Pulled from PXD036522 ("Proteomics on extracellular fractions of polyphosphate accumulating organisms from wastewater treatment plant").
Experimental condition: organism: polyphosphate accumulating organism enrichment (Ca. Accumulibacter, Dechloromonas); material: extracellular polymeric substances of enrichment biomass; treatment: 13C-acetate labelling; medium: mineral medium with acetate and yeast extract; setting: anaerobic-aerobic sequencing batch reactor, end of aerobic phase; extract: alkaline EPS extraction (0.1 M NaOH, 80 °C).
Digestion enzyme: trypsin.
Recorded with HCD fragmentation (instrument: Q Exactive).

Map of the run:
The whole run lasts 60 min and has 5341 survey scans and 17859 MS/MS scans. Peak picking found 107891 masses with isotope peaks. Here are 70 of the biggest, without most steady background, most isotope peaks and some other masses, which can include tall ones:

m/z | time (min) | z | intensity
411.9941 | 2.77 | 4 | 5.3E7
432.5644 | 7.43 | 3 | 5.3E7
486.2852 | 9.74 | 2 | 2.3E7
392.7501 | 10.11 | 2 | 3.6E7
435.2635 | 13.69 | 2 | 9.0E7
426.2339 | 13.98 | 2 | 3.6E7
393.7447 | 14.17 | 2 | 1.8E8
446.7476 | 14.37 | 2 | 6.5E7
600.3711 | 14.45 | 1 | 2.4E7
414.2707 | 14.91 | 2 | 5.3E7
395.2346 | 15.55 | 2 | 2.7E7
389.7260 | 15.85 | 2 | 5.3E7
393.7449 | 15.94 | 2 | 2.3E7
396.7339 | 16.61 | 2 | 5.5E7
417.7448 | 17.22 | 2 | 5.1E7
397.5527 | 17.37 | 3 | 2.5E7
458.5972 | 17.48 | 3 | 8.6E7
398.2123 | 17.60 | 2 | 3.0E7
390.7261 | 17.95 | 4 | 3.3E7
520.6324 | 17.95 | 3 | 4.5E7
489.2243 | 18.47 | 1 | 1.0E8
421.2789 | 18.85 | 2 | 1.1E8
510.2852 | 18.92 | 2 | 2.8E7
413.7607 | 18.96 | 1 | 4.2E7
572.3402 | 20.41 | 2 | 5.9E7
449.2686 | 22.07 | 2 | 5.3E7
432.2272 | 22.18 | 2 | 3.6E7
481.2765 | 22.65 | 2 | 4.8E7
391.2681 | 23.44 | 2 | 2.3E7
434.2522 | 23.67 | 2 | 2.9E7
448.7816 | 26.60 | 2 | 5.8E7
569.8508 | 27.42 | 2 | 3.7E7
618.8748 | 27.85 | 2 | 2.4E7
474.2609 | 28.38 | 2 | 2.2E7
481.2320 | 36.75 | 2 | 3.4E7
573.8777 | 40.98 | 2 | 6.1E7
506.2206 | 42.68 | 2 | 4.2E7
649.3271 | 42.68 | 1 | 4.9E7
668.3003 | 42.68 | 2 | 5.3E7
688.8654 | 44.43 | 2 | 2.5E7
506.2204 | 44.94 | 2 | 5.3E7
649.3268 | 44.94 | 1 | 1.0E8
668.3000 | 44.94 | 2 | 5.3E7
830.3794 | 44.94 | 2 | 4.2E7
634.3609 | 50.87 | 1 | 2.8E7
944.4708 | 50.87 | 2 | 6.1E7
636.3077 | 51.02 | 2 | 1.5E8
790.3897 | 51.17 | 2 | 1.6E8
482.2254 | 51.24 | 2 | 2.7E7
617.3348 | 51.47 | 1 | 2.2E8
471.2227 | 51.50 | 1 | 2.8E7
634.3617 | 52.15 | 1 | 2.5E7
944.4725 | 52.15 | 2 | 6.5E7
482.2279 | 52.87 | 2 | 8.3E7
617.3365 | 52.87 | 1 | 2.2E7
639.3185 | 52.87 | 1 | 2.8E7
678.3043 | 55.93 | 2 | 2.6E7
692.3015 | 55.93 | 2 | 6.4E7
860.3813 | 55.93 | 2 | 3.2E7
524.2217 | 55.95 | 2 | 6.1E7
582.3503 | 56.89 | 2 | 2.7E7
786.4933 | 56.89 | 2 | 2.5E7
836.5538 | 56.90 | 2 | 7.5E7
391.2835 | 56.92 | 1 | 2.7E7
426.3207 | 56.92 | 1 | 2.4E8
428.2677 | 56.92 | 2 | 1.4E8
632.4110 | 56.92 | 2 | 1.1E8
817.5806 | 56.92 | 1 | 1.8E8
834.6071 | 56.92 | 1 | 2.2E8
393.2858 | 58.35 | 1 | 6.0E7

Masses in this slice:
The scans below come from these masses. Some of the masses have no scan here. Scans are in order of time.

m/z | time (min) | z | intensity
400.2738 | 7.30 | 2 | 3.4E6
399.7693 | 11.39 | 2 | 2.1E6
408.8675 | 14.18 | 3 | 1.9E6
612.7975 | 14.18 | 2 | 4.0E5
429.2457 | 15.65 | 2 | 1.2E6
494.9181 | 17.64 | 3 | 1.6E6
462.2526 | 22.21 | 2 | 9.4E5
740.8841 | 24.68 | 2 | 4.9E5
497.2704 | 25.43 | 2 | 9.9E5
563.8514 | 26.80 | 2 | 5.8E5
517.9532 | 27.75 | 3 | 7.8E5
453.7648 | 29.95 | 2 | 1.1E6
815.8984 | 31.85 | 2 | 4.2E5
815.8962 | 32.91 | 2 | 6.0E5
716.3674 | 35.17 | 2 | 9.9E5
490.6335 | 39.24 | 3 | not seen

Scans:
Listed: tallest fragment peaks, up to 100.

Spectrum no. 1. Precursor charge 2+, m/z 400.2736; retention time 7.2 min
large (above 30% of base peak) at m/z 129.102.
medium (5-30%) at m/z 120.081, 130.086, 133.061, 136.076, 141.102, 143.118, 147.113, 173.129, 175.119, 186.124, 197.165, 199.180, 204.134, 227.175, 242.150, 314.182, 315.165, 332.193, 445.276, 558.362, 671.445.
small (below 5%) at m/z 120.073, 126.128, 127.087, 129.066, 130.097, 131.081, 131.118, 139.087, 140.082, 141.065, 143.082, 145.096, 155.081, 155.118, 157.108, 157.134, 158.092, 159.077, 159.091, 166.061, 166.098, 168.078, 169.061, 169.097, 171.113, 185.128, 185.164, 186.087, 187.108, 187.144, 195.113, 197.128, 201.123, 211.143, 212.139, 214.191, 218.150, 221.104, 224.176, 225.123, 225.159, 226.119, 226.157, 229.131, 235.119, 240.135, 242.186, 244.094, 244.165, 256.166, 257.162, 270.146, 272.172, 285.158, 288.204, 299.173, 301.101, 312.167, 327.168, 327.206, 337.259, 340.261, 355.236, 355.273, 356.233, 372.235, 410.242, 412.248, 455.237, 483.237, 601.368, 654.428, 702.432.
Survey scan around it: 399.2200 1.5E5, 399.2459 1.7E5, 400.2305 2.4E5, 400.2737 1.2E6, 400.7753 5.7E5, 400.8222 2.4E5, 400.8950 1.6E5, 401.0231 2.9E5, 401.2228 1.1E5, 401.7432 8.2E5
Interpretation: KIILQGK
Certainty: 50%
Could also be: KLILQGK, probability 50%
What each peak is under the best match:
mz,ion
147.113,y1
204.134,y2
332.193,y3
445.276,y4
558.362,y5
671.445,y6
242.186,b2
355.273,b3
129.102,y1-H2O
130.086,y1-NH3
186.124,y2-H2O
187.108,y2-NH3
314.182,y3-H2O
315.165,y3-NH3
224.176,b2-H2O
225.159,b2-NH3
337.259,b3-H2O
214.191,a2
299.173,internal-LQG
340.261,internal-IIL
355.236,internal-ILQ

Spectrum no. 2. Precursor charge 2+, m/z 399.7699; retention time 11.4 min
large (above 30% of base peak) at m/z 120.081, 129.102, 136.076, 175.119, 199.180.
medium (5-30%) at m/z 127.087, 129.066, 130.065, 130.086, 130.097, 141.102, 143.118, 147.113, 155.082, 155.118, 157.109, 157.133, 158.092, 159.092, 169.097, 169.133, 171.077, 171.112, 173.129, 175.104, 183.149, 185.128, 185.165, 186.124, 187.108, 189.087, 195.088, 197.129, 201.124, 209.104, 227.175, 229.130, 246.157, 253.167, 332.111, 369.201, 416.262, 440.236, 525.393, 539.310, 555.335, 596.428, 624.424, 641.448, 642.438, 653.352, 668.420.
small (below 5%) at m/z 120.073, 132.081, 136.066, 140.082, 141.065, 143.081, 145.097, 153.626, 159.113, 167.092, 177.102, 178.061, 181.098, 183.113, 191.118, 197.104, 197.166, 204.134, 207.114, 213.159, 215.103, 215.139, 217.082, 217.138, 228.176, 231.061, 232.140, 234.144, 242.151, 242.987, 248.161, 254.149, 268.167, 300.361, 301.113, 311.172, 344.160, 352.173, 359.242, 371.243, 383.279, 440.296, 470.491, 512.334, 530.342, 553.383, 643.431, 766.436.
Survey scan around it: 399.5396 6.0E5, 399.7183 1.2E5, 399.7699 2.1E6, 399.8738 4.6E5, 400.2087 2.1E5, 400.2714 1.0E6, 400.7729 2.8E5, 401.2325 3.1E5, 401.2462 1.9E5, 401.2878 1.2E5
Interpretation: LLRGLAR
Certainty: 95%
Could also be: none
What each peak is:
mz,ion
175.119,y1
246.157,y2
359.242,y3
416.262,y4
227.175,b2
383.279,b3
440.296,b4
553.383,b5
624.424,b6
157.109,y1-H2O
158.092,y1-NH3
229.130,y2-NH3
555.335,y5-NH3
668.420,y6-NH3
199.180,a2
596.428,a6
242.151,internal-GLA

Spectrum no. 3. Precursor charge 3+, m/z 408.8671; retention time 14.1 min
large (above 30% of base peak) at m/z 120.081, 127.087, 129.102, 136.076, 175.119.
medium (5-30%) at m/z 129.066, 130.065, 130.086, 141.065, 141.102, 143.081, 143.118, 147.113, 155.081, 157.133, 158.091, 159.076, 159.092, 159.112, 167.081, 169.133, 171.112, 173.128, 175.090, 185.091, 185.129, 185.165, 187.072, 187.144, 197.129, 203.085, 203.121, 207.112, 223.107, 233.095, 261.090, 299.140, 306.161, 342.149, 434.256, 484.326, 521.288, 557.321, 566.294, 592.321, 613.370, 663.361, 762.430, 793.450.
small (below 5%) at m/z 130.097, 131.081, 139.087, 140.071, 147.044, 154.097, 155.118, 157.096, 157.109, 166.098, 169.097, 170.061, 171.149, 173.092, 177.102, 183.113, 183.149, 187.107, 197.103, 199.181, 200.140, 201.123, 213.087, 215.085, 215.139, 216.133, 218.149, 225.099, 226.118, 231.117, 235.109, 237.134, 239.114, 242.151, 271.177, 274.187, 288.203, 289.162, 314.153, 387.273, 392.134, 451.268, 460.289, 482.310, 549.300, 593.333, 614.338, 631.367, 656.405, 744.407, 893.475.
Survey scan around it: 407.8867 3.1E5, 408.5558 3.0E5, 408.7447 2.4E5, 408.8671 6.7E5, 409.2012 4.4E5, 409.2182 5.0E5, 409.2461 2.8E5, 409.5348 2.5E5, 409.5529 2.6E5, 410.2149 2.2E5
Interpretation: AMEMVAASKMR
Certainty: 99%
Could also be: none
What each peak is:
mz,ion
175.119,y1
306.161,y2
434.256,y3
521.288,y4
592.321,y5
663.361,y6
762.430,y7
893.475,y8
203.085,b2
157.109,y1-H2O
158.091,y1-NH3
175.090,a2
242.151,internal-VAA
392.134,internal-MEM

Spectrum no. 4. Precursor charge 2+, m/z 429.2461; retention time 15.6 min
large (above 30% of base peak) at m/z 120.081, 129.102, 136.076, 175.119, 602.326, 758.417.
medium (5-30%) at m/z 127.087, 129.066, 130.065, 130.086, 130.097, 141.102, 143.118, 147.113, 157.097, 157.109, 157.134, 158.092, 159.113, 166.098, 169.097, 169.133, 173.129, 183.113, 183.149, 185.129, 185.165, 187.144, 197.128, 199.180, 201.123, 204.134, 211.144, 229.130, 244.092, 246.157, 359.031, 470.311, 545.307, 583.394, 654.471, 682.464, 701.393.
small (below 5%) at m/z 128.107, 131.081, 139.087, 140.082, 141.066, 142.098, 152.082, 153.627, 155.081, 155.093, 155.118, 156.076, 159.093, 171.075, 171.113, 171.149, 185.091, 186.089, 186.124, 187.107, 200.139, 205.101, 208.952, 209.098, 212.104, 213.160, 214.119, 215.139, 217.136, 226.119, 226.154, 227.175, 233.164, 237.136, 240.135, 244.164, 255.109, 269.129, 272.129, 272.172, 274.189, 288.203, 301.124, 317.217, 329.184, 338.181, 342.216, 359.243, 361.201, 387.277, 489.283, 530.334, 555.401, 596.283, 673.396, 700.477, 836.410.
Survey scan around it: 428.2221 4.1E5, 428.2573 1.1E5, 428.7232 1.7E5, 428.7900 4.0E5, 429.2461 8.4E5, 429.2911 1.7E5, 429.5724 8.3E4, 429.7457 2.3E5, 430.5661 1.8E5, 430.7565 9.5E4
Interpretation: VGGAVDAIR
Certainty: 60%
Could also be: none
What each peak is:
mz,ion
175.119,y1
288.203,y2
359.243,y3
701.393,y7
758.417,y8
157.097,b2
214.119,b3
157.109,y1-H2O
158.092,y1-NH3
342.216,y3-NH3
139.087,b2-H2O
129.102,a2
186.124,a3
186.089,internal-GGA

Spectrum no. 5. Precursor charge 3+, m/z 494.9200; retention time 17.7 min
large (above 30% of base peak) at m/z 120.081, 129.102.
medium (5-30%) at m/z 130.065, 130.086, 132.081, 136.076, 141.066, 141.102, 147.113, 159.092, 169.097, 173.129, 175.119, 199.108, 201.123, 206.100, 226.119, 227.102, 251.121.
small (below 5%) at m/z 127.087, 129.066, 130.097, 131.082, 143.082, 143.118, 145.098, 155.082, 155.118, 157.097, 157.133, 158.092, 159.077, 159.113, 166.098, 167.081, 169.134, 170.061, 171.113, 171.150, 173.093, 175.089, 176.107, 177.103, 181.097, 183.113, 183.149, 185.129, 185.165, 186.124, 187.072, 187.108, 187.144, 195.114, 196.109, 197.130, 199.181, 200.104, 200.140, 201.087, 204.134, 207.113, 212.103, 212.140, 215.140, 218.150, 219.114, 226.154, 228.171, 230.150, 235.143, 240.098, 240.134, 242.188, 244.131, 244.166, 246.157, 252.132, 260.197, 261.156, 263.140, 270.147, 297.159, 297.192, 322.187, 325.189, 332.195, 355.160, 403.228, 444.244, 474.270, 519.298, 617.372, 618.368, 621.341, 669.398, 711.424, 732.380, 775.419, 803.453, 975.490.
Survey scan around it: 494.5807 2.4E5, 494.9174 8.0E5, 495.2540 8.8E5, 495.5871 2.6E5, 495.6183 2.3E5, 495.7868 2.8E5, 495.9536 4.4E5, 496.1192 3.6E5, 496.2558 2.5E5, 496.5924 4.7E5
Interpretation: MFKTPEQFAAANK
Certainty: 99%
Could also be: none
What each peak is:
mz,ion
147.113,y1
261.156,y2
131.082,y2^2
332.195,y3
403.228,y4
474.270,y5
621.341,y6
975.490,y9
129.102,y1-H2O
130.086,y1-NH3
244.131,y2-NH3
732.380,y7-NH3
251.121,a2
120.081,imm F

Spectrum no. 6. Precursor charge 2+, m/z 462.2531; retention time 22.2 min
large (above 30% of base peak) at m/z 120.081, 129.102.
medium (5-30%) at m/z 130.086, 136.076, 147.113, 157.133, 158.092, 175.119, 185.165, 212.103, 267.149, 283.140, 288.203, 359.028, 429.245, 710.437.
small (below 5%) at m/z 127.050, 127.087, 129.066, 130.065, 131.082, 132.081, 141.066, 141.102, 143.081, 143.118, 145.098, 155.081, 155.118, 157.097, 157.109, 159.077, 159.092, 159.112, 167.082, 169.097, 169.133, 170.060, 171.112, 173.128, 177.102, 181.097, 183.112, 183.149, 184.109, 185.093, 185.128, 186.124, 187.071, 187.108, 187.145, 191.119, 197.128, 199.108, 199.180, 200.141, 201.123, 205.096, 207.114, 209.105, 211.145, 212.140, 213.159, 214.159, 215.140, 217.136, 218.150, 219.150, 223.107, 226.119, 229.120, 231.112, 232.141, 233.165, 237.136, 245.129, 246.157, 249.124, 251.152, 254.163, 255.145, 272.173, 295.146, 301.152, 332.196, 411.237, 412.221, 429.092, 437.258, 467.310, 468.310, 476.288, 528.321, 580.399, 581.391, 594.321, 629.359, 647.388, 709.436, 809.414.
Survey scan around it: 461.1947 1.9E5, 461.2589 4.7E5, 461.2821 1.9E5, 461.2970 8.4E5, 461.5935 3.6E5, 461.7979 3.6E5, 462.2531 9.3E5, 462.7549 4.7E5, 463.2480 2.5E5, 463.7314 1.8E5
Interpretation: FFTVPNAK
Certainty: 99%
Could also be: none
What each peak is:
mz,ion
147.113,y1
218.150,y2
332.196,y3
429.245,y4
528.321,y5
629.359,y6
295.146,b2
129.102,y1-H2O
130.086,y1-NH3
200.141,y2-H2O
201.123,y2-NH3
411.237,y4-H2O
412.221,y4-NH3
267.149,a2
283.140,internal-PNA
120.081,imm F

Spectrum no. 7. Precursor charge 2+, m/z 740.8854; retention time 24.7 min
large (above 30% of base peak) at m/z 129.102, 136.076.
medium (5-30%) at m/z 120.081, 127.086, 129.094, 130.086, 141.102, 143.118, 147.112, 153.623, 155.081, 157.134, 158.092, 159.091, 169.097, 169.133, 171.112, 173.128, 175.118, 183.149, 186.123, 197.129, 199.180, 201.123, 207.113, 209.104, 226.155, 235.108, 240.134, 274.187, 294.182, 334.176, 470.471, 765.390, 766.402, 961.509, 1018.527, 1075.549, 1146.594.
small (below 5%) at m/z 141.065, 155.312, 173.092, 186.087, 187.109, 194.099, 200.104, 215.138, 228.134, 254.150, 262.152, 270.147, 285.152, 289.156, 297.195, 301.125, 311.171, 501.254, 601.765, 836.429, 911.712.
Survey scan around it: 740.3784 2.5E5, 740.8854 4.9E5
Interpretation: VAYAGGPVGAYAEVR isolated at M+1
Certainty: 99%
Could also be: none
What each peak is:
mz,ion
175.118,y1
274.187,y2
765.390,y7
961.509,y9
1018.527,y10
1075.549,y11
1146.594,y12
171.112,b2
334.176,b3
158.092,y1-NH3
143.118,a2
127.086,internal-GP-CO
155.081,internal-GP
169.133,internal-PV-CO
186.087,internal-AGG
197.129,internal-PV
207.113,internal-AY-CO
228.134,internal-VGA
235.108,internal-AY
254.150,internal-GPV
311.171,internal-GGPV
136.076,imm Y

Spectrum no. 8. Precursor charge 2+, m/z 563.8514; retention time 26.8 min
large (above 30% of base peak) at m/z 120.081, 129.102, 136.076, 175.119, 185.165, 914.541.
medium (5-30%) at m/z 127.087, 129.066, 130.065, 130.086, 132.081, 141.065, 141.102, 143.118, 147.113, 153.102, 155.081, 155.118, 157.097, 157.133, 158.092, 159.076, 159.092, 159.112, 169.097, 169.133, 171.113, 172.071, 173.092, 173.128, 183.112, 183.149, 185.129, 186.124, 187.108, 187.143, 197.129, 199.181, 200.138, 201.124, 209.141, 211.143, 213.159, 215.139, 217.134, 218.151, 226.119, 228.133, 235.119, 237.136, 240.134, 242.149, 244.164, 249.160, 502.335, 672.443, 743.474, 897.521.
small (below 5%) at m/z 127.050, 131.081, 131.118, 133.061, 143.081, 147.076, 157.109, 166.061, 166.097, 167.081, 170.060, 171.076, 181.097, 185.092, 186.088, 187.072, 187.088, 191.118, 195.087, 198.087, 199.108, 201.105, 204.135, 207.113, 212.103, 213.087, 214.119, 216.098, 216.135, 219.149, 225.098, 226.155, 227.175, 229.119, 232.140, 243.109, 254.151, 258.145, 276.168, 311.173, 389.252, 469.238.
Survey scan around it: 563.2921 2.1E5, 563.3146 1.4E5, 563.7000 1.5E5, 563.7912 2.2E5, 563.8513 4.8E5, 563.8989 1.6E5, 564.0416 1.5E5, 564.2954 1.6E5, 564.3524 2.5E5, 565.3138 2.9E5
Interpretation: LVGNAGLLLTR
Certainty: 99%
Could also be: none
What each peak is:
mz,ion
175.119,y1
276.168,y2
389.252,y3
502.335,y4
672.443,y6
743.474,y7
914.541,y9
213.159,b2
157.109,y1-H2O
158.092,y1-NH3
897.521,y9-NH3
185.165,a2

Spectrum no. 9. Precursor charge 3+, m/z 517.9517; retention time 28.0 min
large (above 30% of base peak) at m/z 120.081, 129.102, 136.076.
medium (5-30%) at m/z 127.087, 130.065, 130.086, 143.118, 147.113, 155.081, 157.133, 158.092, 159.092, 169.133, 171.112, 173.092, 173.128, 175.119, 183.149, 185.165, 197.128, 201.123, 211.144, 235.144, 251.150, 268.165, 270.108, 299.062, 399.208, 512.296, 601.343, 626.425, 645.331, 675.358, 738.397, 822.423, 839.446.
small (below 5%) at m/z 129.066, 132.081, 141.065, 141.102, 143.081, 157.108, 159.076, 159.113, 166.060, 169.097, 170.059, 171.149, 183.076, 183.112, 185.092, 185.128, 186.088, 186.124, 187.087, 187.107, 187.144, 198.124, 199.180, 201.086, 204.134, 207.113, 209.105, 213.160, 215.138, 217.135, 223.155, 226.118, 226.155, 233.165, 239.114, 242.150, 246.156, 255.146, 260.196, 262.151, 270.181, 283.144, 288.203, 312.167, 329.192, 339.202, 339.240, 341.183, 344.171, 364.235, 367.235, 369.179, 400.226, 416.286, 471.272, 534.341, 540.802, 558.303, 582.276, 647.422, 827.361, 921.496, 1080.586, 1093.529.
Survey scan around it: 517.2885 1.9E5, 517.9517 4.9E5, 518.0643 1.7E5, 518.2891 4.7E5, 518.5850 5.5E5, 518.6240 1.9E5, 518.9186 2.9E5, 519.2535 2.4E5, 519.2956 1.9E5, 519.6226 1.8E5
Interpretation: LHILGLMQSSAAGPR isolated at M+1
Certainty: 85%
Could also be: none
What each peak is:
mz,ion
175.119,y1
329.192,y3
400.226,y4
471.272,y5
558.303,y6
645.331,y7
251.150,b2
364.235,b3
534.341,b5
647.422,b6
1080.586,b10
540.802,b10^2
157.108,y1-H2O
158.092,y1-NH3
255.146,y2-NH3
312.167,y3-NH3
223.155,a2

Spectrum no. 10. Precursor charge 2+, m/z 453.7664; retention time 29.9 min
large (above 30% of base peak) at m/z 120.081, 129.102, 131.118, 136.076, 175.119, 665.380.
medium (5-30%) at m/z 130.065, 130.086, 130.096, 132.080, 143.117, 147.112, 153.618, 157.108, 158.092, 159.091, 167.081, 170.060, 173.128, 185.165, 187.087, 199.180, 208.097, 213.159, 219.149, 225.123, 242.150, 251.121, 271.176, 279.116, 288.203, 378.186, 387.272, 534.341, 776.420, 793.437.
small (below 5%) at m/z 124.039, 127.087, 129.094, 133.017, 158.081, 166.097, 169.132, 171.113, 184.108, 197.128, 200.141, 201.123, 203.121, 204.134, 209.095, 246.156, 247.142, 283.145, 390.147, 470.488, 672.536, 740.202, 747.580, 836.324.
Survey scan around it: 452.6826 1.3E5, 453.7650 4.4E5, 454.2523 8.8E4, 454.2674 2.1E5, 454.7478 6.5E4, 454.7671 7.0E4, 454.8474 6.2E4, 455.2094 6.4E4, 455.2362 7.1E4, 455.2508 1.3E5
Interpretation: LQMFVLR
Certainty: 99%
Could also be: none
What each peak is:
mz,ion
175.119,y1
288.203,y2
387.272,y3
534.341,y4
665.380,y5
793.437,y6
242.150,b2
157.108,y1-H2O
158.092,y1-NH3
271.176,y2-NH3
225.123,b2-NH3
185.165,internal-VL-CO
213.159,internal-VL
219.149,internal-FV-CO
247.142,internal-FV
251.121,internal-MF-CO
279.116,internal-MF
378.186,internal-MFV
120.081,imm F

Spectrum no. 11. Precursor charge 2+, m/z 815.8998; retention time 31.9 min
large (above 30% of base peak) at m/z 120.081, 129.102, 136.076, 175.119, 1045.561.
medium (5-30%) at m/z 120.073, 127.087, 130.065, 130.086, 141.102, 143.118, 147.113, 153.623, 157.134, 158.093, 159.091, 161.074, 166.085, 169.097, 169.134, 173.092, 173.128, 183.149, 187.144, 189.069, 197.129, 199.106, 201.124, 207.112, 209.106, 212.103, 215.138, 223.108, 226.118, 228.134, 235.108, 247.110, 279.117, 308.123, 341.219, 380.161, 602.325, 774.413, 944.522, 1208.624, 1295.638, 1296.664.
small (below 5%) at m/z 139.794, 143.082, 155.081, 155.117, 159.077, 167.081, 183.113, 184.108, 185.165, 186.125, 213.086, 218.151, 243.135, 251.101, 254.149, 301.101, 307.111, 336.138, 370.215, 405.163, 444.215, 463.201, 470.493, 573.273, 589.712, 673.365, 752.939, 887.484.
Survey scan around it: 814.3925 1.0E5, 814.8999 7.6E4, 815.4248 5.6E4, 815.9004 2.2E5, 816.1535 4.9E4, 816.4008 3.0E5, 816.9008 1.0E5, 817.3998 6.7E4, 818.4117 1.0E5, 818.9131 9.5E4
Interpretation: GMFSYTGLTAAQVER
Certainty: 99%
Could also be: none
What each peak is:
mz,ion
175.119,y1
602.325,y5
673.365,y6
774.413,y7
887.484,y8
944.522,y9
1045.561,y10
1208.624,y11
189.069,b2
336.138,b3
158.093,y1-NH3
405.163,b4-H2O
161.074,a2
143.082,internal-AA
155.081,internal-TA-H2O
159.077,internal-TG
173.092,internal-TA
187.144,internal-LT-CO
197.129,internal-LT-H2O
207.112,internal-FS-CO
215.138,internal-LT
223.108,internal-SY-CO
228.134,internal-QV
235.108,internal-FS
251.101,internal-SY
279.117,internal-MF
120.081,imm F
136.076,imm Y

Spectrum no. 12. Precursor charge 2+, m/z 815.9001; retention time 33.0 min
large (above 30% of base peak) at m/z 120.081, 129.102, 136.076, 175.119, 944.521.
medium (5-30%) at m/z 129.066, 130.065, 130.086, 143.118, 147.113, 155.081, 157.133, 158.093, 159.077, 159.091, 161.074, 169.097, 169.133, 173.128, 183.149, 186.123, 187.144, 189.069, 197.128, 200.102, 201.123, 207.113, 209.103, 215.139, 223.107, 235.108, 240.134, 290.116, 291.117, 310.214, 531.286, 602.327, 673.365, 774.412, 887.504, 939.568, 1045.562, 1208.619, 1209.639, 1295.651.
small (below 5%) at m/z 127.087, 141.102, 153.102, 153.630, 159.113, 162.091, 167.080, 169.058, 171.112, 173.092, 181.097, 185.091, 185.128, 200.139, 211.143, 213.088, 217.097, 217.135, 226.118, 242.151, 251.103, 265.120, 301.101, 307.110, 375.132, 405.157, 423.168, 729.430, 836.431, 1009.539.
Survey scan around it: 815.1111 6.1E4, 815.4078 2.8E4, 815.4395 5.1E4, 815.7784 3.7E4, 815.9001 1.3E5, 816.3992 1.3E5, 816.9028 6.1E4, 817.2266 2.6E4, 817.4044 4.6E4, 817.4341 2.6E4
Same precursor as scan 11. Recurring here: that scan's b2, y1, y5, y6, y7, y9, y10 and y11.
Interpretation: GMFSYTGLTAAQVER
Certainty: 99%
Could also be: none
What each peak is:
mz,ion
175.119,y1
531.286,y4
602.327,y5
673.365,y6
774.412,y7
887.504,y8
944.521,y9
1045.562,y10
1208.619,y11
1295.651,y12
189.069,b2
423.168,b4
158.093,y1-NH3
405.157,b4-H2O
161.074,a2
143.118,internal-GL-CO
155.081,internal-TA-H2O
159.077,internal-TG
171.112,internal-GL
173.092,internal-TA
187.144,internal-LT-CO
197.128,internal-LT-H2O
200.102,internal-AQ
207.113,internal-FS-CO
215.139,internal-LT
217.097,internal-FS-H2O
223.107,internal-SY-CO
235.108,internal-FS
251.103,internal-SY
265.120,internal-YT
120.081,imm F
136.076,imm Y

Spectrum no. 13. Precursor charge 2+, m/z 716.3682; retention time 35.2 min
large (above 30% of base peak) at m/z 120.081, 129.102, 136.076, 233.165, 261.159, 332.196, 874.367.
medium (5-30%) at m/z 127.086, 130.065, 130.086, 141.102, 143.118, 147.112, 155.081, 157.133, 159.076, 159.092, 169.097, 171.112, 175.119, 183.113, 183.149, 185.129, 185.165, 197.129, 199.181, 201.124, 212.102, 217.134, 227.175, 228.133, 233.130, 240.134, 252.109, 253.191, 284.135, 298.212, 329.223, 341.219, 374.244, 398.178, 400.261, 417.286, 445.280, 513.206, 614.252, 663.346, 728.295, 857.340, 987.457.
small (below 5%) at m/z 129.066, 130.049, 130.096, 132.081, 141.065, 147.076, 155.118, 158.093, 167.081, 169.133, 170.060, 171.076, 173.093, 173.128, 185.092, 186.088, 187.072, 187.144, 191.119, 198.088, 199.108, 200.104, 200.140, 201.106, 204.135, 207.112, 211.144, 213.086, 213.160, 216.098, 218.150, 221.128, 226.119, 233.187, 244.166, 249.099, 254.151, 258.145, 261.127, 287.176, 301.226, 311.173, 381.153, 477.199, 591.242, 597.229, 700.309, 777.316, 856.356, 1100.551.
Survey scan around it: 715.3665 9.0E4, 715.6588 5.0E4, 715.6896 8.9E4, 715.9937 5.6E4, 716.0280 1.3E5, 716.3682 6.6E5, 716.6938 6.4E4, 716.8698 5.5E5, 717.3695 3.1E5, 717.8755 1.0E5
Interpretation: FLALLPYTDNHQ
Certainty: 99%
Could also be: none
What each peak is:
mz,ion
147.076,y1
284.135,y2
398.178,y3
513.206,y4
614.252,y5
777.316,y6
874.367,y7
987.457,y8
261.159,b2
332.196,b3
445.280,b4
129.066,y1-H2O
130.049,y1-NH3
381.153,y3-NH3
597.229,y5-NH3
856.356,y7-H2O
857.340,y7-NH3
233.165,a2
417.286,a4
157.133,internal-LA-CO
183.149,internal-LP-CO
185.129,internal-LA
199.181,internal-LL-CO
211.144,internal-LP
227.175,internal-LL
252.109,internal-NH
298.212,internal-LAL
477.199,internal-PYTD
591.242,internal-PYTDN
728.295,internal-PYTDNH
120.081,imm F
136.076,imm Y

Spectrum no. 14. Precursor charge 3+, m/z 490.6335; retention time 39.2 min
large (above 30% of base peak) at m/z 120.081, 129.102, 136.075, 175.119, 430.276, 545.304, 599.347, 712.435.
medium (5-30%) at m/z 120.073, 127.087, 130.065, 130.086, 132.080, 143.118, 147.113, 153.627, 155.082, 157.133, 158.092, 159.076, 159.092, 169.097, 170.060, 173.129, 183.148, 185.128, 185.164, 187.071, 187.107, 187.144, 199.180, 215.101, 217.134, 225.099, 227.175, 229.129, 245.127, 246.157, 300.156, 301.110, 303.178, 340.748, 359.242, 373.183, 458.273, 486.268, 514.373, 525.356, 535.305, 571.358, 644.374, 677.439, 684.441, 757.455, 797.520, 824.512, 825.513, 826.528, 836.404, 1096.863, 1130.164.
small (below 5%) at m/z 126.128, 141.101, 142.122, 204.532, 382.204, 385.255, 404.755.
Interpretation: SREILLLVDALAR isolated at M+1
Certainty: 99%
Could also be: none
What each peak is:
mz,ion
175.119,y1
246.157,y2
359.242,y3
430.276,y4
545.304,y5
644.374,y6
757.455,y7
373.183,b3
486.268,b4
599.347,b5
712.435,b6
825.513,b7
158.092,y1-NH3
229.129,y2-NH3
404.755,b7-NH3^2
458.273,a4
571.358,a5
684.441,a6
797.520,a7
300.156,internal-DAL

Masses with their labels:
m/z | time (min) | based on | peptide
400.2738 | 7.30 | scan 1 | KIILQGK (I or L uncertain)
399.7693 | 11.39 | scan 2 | LLRGLAR
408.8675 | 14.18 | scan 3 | AMEMVAASKMR
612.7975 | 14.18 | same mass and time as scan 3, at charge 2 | AMEMVAASKMR
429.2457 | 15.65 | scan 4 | VGGAVDAIR (uncertain)
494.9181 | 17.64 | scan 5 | MFKTPEQFAAANK
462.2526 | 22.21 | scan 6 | FFTVPNAK
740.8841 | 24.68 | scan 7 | VAYAGGPVGAYAEVR isolated at M+1
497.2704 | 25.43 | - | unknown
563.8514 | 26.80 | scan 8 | LVGNAGLLLTR
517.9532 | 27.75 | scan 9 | LHILGLMQSSAAGPR isolated at M+1
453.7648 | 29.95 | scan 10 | LQMFVLR
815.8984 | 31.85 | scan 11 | GMFSYTGLTAAQVER
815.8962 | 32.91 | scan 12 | GMFSYTGLTAAQVER
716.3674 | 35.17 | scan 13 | FLALLPYTDNHQ
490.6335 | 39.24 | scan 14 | SREILLLVDALAR isolated at M+1